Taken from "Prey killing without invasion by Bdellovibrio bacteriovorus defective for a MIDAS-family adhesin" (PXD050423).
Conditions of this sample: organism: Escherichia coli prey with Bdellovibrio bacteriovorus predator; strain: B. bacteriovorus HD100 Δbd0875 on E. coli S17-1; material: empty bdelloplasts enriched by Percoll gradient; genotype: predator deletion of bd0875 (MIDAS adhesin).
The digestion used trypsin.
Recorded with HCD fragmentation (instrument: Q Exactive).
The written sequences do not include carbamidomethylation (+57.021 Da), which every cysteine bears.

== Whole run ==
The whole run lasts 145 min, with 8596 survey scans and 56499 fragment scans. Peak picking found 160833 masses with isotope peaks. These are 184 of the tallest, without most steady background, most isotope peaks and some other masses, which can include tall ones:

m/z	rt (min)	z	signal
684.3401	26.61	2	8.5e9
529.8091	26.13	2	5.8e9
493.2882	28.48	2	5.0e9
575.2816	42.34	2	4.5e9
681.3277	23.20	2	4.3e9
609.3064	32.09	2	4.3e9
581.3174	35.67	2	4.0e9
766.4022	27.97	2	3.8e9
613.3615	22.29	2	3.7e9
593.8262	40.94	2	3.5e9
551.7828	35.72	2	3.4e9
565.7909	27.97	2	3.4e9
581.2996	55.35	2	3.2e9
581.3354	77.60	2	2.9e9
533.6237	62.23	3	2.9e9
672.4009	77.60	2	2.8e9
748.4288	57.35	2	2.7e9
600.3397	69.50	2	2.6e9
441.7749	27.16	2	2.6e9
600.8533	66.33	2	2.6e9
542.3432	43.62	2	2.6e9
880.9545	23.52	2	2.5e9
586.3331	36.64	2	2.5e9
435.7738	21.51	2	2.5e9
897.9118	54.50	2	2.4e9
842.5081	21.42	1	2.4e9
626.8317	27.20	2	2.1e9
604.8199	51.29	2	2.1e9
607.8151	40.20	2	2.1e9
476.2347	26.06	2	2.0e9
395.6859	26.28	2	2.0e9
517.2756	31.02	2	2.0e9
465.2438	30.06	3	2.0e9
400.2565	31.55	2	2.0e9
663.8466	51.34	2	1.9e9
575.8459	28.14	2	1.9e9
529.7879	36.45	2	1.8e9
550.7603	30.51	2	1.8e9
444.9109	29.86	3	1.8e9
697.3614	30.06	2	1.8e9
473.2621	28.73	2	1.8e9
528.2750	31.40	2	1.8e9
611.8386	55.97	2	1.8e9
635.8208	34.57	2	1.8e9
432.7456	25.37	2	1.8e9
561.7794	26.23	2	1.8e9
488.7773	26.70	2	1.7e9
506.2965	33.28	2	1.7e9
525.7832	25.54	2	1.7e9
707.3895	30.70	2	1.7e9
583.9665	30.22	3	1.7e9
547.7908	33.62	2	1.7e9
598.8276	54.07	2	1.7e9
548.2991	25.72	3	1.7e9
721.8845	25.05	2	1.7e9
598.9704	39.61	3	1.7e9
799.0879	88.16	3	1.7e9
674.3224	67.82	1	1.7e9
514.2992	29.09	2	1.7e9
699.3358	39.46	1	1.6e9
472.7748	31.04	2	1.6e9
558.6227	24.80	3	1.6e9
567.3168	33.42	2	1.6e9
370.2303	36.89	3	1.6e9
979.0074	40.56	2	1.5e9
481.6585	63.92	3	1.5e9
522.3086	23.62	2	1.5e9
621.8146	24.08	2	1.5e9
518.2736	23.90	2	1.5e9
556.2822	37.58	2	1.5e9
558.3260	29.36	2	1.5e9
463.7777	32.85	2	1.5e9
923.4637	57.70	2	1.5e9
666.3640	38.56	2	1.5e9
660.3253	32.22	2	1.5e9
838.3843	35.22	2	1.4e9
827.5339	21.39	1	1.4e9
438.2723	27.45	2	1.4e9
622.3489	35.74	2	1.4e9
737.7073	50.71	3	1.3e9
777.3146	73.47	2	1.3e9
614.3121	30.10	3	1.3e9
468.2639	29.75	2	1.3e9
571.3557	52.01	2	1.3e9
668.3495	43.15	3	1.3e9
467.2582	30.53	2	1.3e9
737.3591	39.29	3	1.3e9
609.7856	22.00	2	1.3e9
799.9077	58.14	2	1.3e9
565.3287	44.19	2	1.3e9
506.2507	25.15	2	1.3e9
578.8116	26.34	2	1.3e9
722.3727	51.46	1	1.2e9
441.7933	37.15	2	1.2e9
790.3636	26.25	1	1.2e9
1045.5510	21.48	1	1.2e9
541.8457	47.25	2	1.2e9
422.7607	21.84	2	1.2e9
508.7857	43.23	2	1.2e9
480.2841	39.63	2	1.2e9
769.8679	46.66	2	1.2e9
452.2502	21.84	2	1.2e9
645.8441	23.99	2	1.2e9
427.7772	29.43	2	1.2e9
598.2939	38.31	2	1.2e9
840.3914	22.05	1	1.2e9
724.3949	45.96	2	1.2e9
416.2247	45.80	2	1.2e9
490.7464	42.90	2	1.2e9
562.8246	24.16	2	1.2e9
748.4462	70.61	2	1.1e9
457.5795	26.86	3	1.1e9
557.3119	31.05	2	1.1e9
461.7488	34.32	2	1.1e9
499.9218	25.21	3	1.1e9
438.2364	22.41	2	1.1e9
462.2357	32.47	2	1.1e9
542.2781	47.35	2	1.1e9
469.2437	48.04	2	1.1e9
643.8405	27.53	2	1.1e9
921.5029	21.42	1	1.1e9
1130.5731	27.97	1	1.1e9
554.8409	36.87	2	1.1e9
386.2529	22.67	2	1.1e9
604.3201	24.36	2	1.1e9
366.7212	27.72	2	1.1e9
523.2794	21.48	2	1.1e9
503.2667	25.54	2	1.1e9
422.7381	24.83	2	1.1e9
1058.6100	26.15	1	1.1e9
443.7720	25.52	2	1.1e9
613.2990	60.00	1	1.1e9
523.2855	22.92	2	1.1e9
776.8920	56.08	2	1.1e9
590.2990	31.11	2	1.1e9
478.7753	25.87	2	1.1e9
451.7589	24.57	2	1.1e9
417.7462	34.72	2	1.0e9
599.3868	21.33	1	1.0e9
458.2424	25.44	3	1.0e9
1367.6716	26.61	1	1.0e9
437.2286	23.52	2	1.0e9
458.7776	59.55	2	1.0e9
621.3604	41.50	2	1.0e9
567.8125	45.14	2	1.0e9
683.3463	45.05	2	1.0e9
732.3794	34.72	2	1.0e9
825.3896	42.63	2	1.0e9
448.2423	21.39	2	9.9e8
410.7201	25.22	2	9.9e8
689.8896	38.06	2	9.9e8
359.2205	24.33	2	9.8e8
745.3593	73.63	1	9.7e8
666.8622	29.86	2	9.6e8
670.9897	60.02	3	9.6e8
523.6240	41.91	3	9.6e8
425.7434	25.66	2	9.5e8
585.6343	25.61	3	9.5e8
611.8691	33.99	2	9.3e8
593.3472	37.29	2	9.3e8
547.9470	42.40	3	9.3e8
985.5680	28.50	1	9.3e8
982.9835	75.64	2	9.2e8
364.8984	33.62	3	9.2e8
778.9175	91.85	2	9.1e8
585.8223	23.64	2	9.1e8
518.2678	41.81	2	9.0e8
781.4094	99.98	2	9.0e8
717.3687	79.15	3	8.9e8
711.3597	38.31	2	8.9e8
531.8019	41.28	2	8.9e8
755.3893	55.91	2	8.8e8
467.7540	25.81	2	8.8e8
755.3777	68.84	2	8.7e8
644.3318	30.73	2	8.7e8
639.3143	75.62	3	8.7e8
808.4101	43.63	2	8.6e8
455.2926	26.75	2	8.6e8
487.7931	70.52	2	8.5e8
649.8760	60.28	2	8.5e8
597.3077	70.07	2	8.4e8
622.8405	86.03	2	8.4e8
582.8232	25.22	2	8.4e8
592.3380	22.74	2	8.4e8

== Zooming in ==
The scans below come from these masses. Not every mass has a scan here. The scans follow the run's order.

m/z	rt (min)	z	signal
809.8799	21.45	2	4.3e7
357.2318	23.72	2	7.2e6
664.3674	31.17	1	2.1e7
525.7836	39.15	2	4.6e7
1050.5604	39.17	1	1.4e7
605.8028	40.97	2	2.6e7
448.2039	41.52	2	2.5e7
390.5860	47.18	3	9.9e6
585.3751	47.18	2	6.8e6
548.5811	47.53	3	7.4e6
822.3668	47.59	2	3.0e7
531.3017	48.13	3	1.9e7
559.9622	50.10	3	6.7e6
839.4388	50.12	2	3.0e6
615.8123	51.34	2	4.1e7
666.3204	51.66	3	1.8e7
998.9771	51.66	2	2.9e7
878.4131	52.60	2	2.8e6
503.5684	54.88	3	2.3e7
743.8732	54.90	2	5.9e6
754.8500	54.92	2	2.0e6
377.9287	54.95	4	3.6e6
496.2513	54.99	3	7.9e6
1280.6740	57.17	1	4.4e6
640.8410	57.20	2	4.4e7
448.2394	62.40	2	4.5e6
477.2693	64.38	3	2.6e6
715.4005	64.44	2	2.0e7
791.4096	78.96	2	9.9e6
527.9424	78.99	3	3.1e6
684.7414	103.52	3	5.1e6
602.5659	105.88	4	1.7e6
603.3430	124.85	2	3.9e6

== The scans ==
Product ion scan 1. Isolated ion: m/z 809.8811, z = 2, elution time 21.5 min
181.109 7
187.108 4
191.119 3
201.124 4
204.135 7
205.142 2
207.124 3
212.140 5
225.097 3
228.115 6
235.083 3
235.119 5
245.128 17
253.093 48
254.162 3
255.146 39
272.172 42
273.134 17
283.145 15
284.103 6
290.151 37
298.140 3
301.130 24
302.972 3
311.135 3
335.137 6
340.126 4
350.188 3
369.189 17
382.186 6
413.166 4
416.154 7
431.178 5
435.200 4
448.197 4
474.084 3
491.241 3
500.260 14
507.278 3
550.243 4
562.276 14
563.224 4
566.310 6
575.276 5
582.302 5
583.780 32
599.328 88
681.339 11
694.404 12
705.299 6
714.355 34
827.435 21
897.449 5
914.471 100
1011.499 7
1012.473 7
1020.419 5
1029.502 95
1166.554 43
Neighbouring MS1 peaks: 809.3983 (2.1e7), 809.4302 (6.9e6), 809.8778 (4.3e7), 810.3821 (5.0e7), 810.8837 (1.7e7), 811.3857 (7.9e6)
Peptide: AAFYHDSLDVNNPR, very strong, 99%
Peak annotations:
201.12 → int(SL)
225.10 → int(HD-CO)
253.09 → int(HD)
254.16 → y2-H2O
255.15 → y2-NH3
272.17 → y2
273.13 → int(YH-CO)
290.15 → b3
301.13 → int(YH)
340.13 → int(HDS)
369.19 → y3-NH3
416.15 → int(YHD)
431.18 → int(DSLD)
435.20 → b4-H2O
448.20 → int(FYH)
500.26 → y4
563.22 → int(FYHD)
575.28 → y10-NH3^2
582.30 → y5-NH3
583.78 → y10^2
599.33 → y5
705.30 → b6
714.36 → y6
827.44 → y7
897.45 → y8-NH3
914.47 → y8
1011.50 → y9-H2O
1012.47 → y9-NH3
1029.50 → y9
1166.55 → y10

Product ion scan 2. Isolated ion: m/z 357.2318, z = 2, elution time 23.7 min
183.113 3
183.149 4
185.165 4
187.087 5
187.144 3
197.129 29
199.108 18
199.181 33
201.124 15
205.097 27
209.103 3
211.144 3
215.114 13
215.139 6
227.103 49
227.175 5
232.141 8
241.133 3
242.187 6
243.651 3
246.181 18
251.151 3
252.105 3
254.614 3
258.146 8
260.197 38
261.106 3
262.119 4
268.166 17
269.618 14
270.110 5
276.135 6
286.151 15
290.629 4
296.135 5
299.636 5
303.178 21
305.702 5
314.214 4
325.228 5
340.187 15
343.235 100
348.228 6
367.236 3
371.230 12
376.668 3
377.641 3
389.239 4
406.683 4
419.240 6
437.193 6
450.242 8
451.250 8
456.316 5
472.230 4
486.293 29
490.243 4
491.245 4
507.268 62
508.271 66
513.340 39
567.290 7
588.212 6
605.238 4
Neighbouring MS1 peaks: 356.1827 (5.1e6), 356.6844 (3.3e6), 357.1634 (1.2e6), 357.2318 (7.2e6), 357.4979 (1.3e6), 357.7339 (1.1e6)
Peptide: SLGLPVK, strong, 95%
Peak annotations:
183.11 → b2-H2O
201.12 → b2
246.18 → y2
258.15 → b3
268.17 → int(GLP)
343.24 → y3
348.23 → precursor-H2O^2
367.24 → int(GLPV)
371.23 → b4
456.32 → y4
513.34 → y5

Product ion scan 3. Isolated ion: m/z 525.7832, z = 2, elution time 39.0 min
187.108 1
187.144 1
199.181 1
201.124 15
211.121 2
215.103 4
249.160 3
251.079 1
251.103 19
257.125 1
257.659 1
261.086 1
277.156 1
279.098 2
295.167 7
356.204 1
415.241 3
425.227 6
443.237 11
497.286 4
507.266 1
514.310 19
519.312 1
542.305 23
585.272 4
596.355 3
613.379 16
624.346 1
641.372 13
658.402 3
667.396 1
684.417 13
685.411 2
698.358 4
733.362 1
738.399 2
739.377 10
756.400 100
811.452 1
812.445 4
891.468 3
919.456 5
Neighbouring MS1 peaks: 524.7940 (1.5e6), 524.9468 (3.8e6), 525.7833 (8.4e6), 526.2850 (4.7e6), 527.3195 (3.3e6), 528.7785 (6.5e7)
Peptide: RAQSVVDYL, very strong, 99%
Peak annotations:
187.11 → int(SV)
211.12 → b2-NH3
215.10 → int(VD)
251.10 → int(DY-CO)
277.16 → y2-H2O
279.10 → int(DY)
295.17 → y2
356.20 → b3
415.24 → a4
425.23 → b4-H2O
443.24 → b4
514.31 → a5
542.31 → b5
613.38 → a6
624.35 → b6-NH3
641.37 → b6
738.40 → b7-H2O
739.38 → b7-NH3
756.40 → b7
891.47 → a8
919.46 → b8

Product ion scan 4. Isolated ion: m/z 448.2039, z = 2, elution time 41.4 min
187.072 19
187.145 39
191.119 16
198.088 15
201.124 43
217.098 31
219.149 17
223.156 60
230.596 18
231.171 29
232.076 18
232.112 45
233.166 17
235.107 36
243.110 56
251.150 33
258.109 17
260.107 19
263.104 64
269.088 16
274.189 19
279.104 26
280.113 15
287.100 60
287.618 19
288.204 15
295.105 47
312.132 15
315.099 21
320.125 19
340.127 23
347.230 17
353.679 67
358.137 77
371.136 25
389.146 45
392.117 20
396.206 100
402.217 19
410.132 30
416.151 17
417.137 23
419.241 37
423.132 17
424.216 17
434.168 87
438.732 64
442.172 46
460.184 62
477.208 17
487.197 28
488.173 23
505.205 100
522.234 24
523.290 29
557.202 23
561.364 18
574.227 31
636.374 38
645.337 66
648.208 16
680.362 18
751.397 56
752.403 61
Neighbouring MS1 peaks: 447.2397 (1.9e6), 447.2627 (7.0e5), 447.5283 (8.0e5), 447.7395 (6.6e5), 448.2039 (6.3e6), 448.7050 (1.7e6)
Peptide: FDGNACVL, weak, 50%; or FDGNACVI, weak, 50%
Peak annotations, assuming the first:
231.17 → y2
235.11 → a2
243.11 → int(GNA)
263.10 → b2
287.10 → int(DGN)
320.13 → b3
358.14 → int(DGNA)
417.14 → b4-NH3
434.17 → b4
477.21 → a5
487.20 → b5-H2O
505.21 → b5
648.21 → b6-NH3

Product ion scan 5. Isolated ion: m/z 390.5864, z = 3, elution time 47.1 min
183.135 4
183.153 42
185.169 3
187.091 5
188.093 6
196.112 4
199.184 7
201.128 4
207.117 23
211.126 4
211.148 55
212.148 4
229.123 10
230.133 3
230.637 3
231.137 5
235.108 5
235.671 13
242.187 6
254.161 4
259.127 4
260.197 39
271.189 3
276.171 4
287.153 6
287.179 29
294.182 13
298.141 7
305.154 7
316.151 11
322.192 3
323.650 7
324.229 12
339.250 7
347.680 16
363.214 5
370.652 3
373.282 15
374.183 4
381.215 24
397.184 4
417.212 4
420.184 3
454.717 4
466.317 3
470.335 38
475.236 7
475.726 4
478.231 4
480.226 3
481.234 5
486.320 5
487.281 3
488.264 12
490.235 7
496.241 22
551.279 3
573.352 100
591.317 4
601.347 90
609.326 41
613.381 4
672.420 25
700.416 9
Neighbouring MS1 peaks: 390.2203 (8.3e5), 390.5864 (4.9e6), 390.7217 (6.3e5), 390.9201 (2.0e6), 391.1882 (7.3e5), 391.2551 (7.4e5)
Peptide: SFRPLVPLLK, very strong, 99%
Peak annotations:
235.11 → b2
235.67 → y4^2
242.19 → y2-H2O
260.20 → y2
324.23 → int(PLL)
363.21 → a3
373.28 → y3
374.18 → b3-NH3
466.32 → int(RPLV)
470.34 → y4
488.26 → b4
573.35 → a5
601.35 → b5
672.42 → a6
700.42 → b6

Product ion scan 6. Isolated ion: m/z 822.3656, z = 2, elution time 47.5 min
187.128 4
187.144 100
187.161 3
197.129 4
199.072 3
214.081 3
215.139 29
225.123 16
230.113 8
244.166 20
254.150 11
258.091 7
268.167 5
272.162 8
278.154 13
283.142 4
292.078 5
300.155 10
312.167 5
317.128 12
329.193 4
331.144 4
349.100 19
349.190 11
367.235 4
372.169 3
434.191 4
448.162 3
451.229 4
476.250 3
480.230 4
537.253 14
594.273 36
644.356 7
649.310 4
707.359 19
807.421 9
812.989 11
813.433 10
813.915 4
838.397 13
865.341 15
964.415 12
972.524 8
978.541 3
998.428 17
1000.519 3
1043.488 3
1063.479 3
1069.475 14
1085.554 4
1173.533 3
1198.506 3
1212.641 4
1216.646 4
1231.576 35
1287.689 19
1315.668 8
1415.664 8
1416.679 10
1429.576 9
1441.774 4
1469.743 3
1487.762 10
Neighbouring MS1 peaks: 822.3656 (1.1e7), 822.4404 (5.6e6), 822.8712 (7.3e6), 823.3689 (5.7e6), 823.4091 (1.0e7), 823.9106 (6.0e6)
Peptide: TIGSSEACMLGGMAMK, very strong, 99%
Peak annotations:
187.14 → a2
197.13 → b2-H2O
215.14 → b2
244.17 → a3
254.15 → b3-H2O
272.16 → b3
278.15 → y2
292.08 → int(CM)
317.13 → int(GGMA)
349.19 → y3
480.23 → y4
537.25 → y5
594.27 → y6
707.36 → y7
838.40 → y8
998.43 → y9
1069.48 → y10
1198.51 → y11
1429.58 → y14

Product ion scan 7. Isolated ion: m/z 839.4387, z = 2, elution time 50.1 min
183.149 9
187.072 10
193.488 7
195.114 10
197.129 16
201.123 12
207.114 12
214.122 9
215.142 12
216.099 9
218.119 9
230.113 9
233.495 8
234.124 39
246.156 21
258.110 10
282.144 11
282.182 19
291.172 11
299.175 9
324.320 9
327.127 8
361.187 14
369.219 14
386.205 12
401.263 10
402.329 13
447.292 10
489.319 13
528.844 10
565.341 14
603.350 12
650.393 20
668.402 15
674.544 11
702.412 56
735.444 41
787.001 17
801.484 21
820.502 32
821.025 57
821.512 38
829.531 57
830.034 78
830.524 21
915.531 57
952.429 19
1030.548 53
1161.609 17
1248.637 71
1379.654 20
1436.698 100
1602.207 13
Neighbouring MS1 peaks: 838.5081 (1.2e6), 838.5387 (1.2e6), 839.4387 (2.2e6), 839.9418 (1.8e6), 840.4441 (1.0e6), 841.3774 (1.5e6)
Peptide: KLGMSMDNVVVTLDR, very strong, 99%
Peak annotations:
282.18 → b3-NH3
386.21 → y3-NH3
603.35 → y5
702.41 → y6
801.48 → y7
915.53 → y8
1030.55 → y9
1161.61 → y10
1248.64 → y11
1379.65 → y12
1436.70 → y13

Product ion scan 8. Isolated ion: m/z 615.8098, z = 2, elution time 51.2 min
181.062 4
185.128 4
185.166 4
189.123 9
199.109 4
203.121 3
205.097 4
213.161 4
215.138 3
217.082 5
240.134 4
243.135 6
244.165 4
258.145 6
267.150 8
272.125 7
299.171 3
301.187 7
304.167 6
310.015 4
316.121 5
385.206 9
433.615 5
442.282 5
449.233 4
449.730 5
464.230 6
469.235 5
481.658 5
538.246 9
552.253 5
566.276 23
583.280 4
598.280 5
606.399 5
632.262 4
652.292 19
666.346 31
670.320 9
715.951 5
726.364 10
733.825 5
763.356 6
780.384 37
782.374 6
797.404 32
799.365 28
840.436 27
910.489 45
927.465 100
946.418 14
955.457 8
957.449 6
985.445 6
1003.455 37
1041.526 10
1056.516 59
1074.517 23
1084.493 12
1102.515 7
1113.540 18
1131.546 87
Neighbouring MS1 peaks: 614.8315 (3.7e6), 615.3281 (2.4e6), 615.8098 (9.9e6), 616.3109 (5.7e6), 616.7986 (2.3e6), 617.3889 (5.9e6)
Peptide: unidentified

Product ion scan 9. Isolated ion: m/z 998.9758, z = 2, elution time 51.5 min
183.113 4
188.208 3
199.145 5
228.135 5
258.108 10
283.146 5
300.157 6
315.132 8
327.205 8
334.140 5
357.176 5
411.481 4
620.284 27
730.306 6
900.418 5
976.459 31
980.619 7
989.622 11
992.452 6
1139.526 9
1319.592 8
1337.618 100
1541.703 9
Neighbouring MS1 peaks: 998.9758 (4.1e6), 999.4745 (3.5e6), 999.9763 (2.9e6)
Peptide: VVQEGFPTYGGLEGGAMER, strong, 90%
Peak annotations:
199.15 → b2
228.14 → int(VQ)
258.11 → int(QE)
300.16 → int(GLE)
315.13 → int(QEG)
327.21 → b3
334.14 → int(EGF)
357.18 → int(VQE)
620.28 → y6
976.46 → y10
1139.53 → y11
1319.59 → y13-H2O
1337.62 → y13
1541.70 → y15

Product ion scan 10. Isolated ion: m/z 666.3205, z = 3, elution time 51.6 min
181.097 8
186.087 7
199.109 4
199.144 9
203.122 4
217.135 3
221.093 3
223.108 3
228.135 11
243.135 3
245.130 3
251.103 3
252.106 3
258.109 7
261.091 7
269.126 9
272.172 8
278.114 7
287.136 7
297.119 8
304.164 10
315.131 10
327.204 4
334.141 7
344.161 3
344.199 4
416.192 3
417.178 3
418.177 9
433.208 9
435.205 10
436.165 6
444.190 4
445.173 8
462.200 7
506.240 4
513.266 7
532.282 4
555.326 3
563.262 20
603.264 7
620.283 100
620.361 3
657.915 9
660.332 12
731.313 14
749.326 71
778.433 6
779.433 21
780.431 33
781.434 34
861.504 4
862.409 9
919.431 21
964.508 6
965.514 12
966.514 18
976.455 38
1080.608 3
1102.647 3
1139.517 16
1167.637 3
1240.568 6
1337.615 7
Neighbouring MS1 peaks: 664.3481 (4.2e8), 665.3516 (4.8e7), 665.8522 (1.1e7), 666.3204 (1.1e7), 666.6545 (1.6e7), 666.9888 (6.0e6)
Same neutral mass as scan 9, at another charge and at about the same time. Recurring here: scan 9's b2, b3, y6, y10, y11 and y13.
Peptide: VVQEGFPTYGGLEGGAMER, very strong, 99%
Peak annotations:
181.10 → int(PT-H2O)
186.09 → int(GGA)
199.11 → int(PT)
199.14 → b2
217.14 → int(FP-CO)
221.09 → int(YG)
228.14 → int(VQ)
243.14 → int(LE)
245.13 → int(FP)
258.11 → int(QE)
261.09 → int(ME)
278.11 → int(YGG)
287.14 → y2-NH3
297.12 → int(QEG-H2O)
304.16 → y2
315.13 → int(QEG)
327.20 → b3
334.14 → int(EGF)
418.18 → y3-NH3
435.21 → y3
462.20 → int(QEGF)
506.24 → y4
513.27 → b5
563.26 → y5
620.28 → y6
660.33 → b6
731.31 → y7-H2O
749.33 → y7
862.41 → y8
919.43 → y9
976.46 → y10
1139.52 → y11
1240.57 → y12
1337.62 → y13

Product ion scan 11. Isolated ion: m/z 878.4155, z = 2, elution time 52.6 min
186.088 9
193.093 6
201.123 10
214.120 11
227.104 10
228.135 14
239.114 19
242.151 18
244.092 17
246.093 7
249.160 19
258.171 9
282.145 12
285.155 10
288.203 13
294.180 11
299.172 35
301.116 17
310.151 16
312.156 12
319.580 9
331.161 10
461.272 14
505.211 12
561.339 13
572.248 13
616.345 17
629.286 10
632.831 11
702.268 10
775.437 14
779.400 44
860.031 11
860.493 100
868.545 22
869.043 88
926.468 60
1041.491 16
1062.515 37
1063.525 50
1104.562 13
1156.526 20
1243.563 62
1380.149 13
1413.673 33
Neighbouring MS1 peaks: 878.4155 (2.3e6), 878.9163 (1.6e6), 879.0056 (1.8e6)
Peptide: VDQGLSDDFYAEQLR, very strong, 99%
Peak annotations:
288.20 → y2
299.17 → int(QGL)
301.12 → int(DQG)
616.35 → y5
779.40 → y6
926.47 → y7
1041.49 → y8
1156.53 → y9
1243.56 → y10
1413.67 → y12

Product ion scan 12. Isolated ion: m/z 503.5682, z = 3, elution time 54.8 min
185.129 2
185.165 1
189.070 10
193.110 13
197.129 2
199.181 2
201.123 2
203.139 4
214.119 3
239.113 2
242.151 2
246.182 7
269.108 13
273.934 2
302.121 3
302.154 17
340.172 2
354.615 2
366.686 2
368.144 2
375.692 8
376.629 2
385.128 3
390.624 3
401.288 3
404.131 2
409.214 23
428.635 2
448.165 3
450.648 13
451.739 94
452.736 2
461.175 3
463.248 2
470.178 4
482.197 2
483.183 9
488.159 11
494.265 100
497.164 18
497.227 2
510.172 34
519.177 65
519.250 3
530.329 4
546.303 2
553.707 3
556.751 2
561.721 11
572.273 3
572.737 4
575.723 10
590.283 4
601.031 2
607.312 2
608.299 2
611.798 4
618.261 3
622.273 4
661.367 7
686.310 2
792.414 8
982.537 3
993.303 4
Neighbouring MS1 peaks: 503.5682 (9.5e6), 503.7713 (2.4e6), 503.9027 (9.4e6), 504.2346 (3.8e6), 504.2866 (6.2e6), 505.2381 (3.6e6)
Peptide: HMGWTEAADLIVK with a calcium ion in place of two protons (+37.947 Da) (unlocalised), strong, 90%
Peak annotations:
246.18 → y2
269.11 → b2
390.62 → b6^2
510.17 → b9-H2O^2
519.18 → b9^2
575.72 → b10^2
611.80 → y11-H2O^2
686.31 → y12^2

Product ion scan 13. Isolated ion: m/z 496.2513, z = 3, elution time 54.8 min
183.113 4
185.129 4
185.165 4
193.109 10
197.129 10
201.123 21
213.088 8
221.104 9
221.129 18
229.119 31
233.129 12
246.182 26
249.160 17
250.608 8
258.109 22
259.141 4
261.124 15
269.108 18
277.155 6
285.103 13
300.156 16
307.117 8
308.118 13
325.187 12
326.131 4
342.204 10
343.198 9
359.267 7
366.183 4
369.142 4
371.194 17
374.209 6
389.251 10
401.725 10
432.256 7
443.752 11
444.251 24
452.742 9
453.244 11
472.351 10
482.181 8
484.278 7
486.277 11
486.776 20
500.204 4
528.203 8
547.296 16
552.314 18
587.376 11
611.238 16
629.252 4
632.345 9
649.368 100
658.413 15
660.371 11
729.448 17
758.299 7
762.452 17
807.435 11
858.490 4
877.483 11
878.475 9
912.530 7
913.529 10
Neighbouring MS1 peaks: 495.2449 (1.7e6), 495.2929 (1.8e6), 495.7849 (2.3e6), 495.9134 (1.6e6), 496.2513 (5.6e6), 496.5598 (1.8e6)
Peptide: HM[Oxidation]GWTEAADLIVK, strong, 90%; or HMGW[Oxidation]TEAADLIVK, very weak, 5%
Peak annotations, assuming the first:
221.10 → b2-CH4SO
246.18 → y2
285.10 → b2
359.27 → y3
472.35 → y4
528.20 → b4
587.38 → y5
611.24 → b5-H2O
629.25 → b5
658.41 → y6
729.45 → y7
758.30 → b6
858.49 → y8

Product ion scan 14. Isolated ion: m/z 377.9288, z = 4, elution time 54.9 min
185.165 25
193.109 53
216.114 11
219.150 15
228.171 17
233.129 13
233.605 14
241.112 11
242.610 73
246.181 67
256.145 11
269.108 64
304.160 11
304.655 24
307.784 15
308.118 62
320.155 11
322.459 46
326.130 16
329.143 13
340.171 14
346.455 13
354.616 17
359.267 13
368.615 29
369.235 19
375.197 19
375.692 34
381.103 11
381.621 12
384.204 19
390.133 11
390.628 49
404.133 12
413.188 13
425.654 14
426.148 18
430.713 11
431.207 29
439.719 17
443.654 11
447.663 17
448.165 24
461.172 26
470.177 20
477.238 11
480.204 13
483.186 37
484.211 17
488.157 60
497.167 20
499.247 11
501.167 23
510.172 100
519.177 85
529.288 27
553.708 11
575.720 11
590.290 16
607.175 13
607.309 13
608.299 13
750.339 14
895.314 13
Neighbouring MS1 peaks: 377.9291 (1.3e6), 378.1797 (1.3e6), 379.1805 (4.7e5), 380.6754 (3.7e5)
The same neutral mass as scan 12, at another charge and at about the same time. Recurring here: scan 12's b2, b6^2, b9^2, b10^2 and y2.
Peptide: HMGWTEAADLIVK, carrying a calcium ion in place of two protons (+37.947 Da) at an undetermined site, strong, 90%
Peak annotations:
228.17 → y2-H2O
241.11 → a2
246.18 → y2
269.11 → b2
308.12 → b3-H2O
326.13 → b3
359.27 → y3
381.62 → b6-H2O^2
390.63 → b6^2
426.15 → b7^2
439.72 → y8-H2O^2
499.25 → y9^2
510.17 → b9-H2O^2
519.18 → b9^2
575.72 → b10^2

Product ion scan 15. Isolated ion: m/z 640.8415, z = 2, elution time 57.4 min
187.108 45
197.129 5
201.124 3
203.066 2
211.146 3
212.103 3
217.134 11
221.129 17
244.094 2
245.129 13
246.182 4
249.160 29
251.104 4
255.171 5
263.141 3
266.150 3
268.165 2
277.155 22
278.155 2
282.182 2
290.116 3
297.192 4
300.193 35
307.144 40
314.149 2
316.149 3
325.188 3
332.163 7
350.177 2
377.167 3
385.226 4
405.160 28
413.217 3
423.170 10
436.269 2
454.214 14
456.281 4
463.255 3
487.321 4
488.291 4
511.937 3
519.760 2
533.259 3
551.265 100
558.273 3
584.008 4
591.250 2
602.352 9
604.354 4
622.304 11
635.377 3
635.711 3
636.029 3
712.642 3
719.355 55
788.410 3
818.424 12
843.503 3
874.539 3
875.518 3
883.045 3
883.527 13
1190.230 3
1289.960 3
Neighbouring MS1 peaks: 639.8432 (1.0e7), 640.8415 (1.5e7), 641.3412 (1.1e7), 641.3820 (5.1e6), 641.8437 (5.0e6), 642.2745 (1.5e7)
Peptide: SVIYVPAPFCK, very strong, 99%
Peak annotations:
187.11 → b2
197.13 → int(VP)
217.13 → int(PF-CO)
245.13 → int(PF)
249.16 → int(IY-CO)
263.14 → int(YV)
266.15 → int(PAP)
268.17 → int(VPA)
277.16 → int(IY)
282.18 → b3-H2O
290.12 → y2-NH3
300.19 → b3
307.14 → y2
405.16 → int(PFC)
413.22 → int(PAPF)
454.21 → y3
463.26 → b4
551.27 → y4
622.30 → y5
719.36 → y6
818.42 → y7

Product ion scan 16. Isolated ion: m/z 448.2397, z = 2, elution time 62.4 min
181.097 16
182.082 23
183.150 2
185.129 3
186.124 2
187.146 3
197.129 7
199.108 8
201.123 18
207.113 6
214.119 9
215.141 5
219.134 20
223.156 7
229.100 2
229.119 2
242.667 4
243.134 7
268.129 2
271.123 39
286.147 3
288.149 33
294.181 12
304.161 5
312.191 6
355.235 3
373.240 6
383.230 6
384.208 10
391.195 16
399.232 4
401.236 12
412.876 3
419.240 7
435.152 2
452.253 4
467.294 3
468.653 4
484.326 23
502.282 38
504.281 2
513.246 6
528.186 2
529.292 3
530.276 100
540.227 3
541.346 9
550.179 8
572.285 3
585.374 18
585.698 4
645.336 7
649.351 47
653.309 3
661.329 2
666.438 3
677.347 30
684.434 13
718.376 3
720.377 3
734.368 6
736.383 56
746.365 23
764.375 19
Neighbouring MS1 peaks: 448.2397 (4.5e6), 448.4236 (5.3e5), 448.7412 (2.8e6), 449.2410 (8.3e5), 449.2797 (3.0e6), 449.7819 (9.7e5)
Peptide: MRLEFSI, strong, 95%
Peak annotations:
201.12 → y2-H2O
215.14 → int(LE-CO)
219.13 → y2
243.13 → int(LE)
271.12 → b2-NH3
288.15 → b2
373.24 → a3
384.21 → b3-NH3
401.24 → b3
502.28 → a4
513.25 → b4-NH3
530.28 → b4
649.35 → a5
677.35 → b5
736.38 → a6
746.37 → b6-H2O
764.38 → b6

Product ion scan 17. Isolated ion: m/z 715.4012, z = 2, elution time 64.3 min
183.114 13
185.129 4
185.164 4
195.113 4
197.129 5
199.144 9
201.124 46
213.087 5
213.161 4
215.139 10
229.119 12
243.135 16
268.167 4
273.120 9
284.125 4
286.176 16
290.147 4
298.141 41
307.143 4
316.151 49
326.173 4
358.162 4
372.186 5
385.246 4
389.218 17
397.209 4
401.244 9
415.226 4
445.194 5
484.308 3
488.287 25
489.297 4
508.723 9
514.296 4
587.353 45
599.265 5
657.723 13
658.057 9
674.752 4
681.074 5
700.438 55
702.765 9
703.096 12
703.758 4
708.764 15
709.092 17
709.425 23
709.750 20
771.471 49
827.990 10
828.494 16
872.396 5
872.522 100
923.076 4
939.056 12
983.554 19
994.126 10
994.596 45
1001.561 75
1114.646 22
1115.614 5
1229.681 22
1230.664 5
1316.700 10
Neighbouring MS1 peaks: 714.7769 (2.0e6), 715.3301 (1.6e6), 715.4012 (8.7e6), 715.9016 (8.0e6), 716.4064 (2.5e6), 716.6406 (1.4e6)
Peptide: LSDLETAIVVVDR, very strong, 99%
Peak annotations:
183.11 → b2-H2O
185.13 → int(AI)
185.16 → int(IV-CO)
199.14 → int(VV)
201.12 → b2
213.16 → int(IV)
215.14 → int(LE-CO)
229.12 → int(DL)
243.14 → int(LE)
268.17 → int(TAI-H2O)
273.12 → y2-NH3
286.18 → int(TAI)
290.15 → y2
298.14 → b3-H2O
316.15 → b3
358.16 → int(DLE)
372.19 → y3-NH3
385.25 → int(TAIV)
389.22 → y3
445.19 → int(SDLE)
488.29 → y4
587.35 → y5
700.44 → y6
771.47 → y7
872.52 → y8
983.55 → y9-H2O
1001.56 → y9
1114.65 → y10
1229.68 → y11
1316.70 → y12

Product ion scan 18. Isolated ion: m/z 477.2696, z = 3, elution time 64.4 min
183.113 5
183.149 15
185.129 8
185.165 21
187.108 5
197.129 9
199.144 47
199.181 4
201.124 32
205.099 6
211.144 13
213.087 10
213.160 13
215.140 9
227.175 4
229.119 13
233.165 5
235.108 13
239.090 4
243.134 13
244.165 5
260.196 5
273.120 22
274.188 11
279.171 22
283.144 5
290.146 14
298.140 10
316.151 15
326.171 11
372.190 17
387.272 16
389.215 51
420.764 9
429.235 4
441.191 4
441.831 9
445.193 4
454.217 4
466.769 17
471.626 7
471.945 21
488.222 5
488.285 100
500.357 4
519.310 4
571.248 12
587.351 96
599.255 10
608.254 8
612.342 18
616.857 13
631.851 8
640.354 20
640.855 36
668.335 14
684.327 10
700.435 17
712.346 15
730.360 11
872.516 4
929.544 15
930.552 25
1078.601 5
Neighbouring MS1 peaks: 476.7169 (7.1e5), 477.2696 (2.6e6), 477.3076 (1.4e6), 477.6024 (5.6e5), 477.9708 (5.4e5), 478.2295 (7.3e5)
The same neutral mass as scan 17, in a different charge state and at about the same time. Recurring here: that scan's b2, b3, y2, y3, y4, y5, y6 and y8.
Peptide: LSDLETAIVVVDR, very strong, 99%
Peak annotations:
183.11 → b2-H2O
185.13 → int(AI)
185.17 → int(IV-CO)
199.14 → int(VV)
201.12 → b2
213.16 → int(IV)
215.14 → int(LE-CO)
229.12 → int(DL)
243.13 → int(LE)
273.12 → y2-NH3
290.15 → y2
298.14 → b3-H2O
316.15 → b3
372.19 → y3-NH3
389.22 → y3
429.24 → b4
445.19 → int(SDLE)
488.29 → y4
587.35 → y5
700.44 → y6
712.35 → b7-H2O
730.36 → b7
872.52 → y8

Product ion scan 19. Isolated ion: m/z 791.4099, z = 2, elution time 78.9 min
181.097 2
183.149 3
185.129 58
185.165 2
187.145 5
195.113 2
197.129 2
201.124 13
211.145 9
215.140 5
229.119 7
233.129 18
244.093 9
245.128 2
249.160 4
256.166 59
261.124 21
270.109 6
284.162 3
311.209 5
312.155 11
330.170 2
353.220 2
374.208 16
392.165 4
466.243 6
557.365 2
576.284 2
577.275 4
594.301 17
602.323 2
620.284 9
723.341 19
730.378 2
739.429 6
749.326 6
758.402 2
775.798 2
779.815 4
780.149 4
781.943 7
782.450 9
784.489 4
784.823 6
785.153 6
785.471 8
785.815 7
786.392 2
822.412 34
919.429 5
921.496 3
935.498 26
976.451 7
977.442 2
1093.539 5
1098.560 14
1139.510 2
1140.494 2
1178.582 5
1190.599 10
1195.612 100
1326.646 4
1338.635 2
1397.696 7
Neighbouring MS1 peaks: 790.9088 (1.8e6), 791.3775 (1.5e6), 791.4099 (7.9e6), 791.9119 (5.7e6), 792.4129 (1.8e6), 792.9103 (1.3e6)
Peptide: ALAMPYLVEQGFSR, very strong, 99%
Peak annotations:
185.13 → b2
201.12 → int(VE-CO)
229.12 → int(VE)
233.13 → int(PY-CO)
256.17 → b3
261.12 → int(PY)
374.21 → int(PYL)
392.17 → int(MPY)
466.24 → y4
576.28 → y5-H2O
577.28 → y5-NH3
594.30 → y5
602.32 → int(PYLVE)
723.34 → y6
730.38 → int(PYLVEQ)
822.41 → y7
935.50 → y8
1098.56 → y9
1178.58 → y10-NH3
1195.61 → y10
1326.65 → y11
1397.70 → y12

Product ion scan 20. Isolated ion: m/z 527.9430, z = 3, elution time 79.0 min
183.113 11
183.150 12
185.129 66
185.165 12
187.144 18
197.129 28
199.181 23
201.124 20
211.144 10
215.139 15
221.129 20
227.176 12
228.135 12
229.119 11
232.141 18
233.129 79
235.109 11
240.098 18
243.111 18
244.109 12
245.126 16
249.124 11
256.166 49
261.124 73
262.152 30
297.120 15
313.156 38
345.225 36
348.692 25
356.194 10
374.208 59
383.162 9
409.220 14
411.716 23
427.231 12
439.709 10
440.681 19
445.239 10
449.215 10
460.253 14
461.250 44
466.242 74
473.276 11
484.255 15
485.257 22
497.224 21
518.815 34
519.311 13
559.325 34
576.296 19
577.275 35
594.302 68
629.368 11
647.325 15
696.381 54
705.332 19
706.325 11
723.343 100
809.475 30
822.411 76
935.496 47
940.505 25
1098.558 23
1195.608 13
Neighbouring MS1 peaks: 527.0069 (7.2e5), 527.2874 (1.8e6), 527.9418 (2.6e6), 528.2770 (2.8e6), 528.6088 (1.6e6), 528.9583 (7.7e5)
The same neutral mass as scan 19, in a different charge state and at about the same time. Shared peaks include that scan's b3, y4, y5, y6, y7, y8, y9 and y10.
Peptide: ALAMPYLVEQGFSR, very strong, 99%
Peak annotations:
185.13 → b2
201.12 → int(VE-CO)
229.12 → int(VE)
233.13 → int(PY-CO)
235.11 → int(FS)
245.13 → y2-NH3
256.17 → b3
261.12 → int(PY)
262.15 → y2
374.21 → int(PYL)
409.22 → y3
449.22 → y4-NH3
466.24 → y4
473.28 → int(PYLV)
484.26 → b5
577.28 → y5-NH3
594.30 → y5
647.33 → b6
705.33 → y6-H2O
723.34 → y6
822.41 → y7
935.50 → y8
1098.56 → y9
1195.61 → y10

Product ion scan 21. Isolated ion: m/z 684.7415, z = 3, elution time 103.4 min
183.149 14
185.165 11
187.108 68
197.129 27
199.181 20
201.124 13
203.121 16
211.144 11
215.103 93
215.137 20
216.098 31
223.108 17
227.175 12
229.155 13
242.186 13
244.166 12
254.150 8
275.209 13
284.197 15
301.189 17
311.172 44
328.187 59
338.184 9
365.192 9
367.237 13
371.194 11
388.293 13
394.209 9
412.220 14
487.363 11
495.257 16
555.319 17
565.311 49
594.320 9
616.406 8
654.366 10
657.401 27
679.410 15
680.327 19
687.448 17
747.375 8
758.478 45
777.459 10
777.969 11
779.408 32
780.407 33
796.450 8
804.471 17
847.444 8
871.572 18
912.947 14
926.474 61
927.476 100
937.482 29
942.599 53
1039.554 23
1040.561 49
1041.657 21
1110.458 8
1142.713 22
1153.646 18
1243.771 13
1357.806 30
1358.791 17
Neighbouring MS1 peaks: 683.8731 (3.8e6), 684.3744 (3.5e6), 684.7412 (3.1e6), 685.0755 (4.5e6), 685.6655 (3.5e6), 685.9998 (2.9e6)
Peptide: GIITNPVNTTVAIAAEVLKK, very strong, 99%
Peak annotations:
275.21 → y2
284.20 → b3
311.17 → int(NPV)
367.24 → b4-H2O
371.19 → int(AAEV)
388.29 → y3
412.22 → int(TNPV)
487.36 → y4
616.41 → y5
679.41 → y13^2
687.45 → y6
758.48 → y7
777.46 → y15^2
871.57 → y8
942.60 → y9
1041.66 → y10
1142.71 → y11
1243.77 → y12
1357.81 → y13

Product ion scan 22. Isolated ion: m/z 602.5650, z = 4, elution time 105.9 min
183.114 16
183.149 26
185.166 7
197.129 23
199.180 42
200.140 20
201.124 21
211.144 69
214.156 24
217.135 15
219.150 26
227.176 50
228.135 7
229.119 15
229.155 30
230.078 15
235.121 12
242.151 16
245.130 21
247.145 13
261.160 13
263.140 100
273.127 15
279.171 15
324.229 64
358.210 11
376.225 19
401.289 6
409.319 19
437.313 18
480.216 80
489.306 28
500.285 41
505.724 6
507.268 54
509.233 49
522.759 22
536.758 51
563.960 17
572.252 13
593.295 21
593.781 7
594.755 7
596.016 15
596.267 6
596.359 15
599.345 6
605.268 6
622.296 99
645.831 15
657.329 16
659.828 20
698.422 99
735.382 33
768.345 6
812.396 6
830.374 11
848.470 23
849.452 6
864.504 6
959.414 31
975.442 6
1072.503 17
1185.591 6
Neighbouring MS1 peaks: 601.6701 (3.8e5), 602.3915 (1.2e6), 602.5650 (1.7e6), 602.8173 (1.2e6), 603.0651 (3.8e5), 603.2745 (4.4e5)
Peptide: FVPHELSHEEILQLIDNFAR, strong, 90%
Peak annotations:
219.15 → a2
247.15 → b2
507.27 → y4
605.27 → y5-NH3
622.30 → y5
659.83 → b11^2
735.38 → y6
848.47 → y7

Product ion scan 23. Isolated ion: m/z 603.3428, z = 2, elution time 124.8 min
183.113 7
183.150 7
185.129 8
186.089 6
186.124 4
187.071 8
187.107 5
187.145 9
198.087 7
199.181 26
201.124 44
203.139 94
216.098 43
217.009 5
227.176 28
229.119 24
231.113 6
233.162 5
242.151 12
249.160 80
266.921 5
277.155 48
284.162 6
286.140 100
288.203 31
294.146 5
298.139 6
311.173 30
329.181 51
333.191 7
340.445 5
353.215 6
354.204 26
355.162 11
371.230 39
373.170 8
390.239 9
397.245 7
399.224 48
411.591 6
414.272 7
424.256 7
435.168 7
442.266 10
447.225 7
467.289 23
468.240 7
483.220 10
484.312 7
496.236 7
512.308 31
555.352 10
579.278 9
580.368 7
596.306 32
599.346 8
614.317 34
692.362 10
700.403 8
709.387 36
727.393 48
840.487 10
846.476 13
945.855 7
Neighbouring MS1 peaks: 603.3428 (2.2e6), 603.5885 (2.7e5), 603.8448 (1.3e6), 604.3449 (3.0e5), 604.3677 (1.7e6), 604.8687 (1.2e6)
Peptide: LGDILSQLYLA, very strong, 99%
Peak annotations:
185.13 → y2-H2O
203.14 → y2
286.14 → b3
311.17 → int(LSQ-H2O)
329.18 → int(LSQ)
371.23 → a4
390.24 → int(LYL)
399.22 → b4
442.27 → int(ILSQ)
484.31 → a5
512.31 → b5
599.35 → b6
709.39 → b7-H2O
727.39 → b7
840.49 → b8

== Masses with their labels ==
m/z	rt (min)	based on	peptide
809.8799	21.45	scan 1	AAFYHDSLDVNNPR
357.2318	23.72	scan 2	SLGLPVK
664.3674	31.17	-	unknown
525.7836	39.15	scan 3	RAQSVVDYL
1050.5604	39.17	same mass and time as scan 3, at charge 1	RAQSVVDYL
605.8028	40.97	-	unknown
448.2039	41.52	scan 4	FDGNACVL (I or L uncertain)
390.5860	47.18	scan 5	SFRPLVPLLK
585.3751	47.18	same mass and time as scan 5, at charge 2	SFRPLVPLLK
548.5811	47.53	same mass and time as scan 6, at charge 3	TIGSSEACMLGGMAMK
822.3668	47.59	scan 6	TIGSSEACMLGGMAMK
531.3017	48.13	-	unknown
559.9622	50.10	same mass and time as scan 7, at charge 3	KLGMSMDNVVVTLDR
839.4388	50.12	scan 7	KLGMSMDNVVVTLDR
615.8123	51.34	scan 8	unknown
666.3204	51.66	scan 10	VVQEGFPTYGGLEGGAMER
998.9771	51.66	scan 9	VVQEGFPTYGGLEGGAMER
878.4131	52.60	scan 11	VDQGLSDDFYAEQLR
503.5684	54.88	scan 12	HMGWTEAADLIVK, carrying a calcium ion in place of two protons (+37.947 Da) at an undetermined site
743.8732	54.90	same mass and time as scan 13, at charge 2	HM[Oxidation]GWTEAADLIVK (site uncertain)
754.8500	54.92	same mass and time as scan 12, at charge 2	HMGWTEAADLIVK plus a calcium ion in place of two protons (+37.947 Da), site not determined
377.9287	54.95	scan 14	HMGWTEAADLIVK and a calcium ion in place of two protons (+37.947 Da), position not fixed by the fragments
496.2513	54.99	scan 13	HM[Oxidation]GWTEAADLIVK (site uncertain)
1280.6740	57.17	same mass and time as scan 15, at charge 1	SVIYVPAPFCK
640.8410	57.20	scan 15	SVIYVPAPFCK
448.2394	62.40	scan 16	MRLEFSI
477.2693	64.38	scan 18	LSDLETAIVVVDR
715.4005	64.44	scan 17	LSDLETAIVVVDR
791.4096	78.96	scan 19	ALAMPYLVEQGFSR
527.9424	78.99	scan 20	ALAMPYLVEQGFSR
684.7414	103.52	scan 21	GIITNPVNTTVAIAAEVLKK
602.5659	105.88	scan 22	FVPHELSHEEILQLIDNFAR
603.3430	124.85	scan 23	LGDILSQLYLA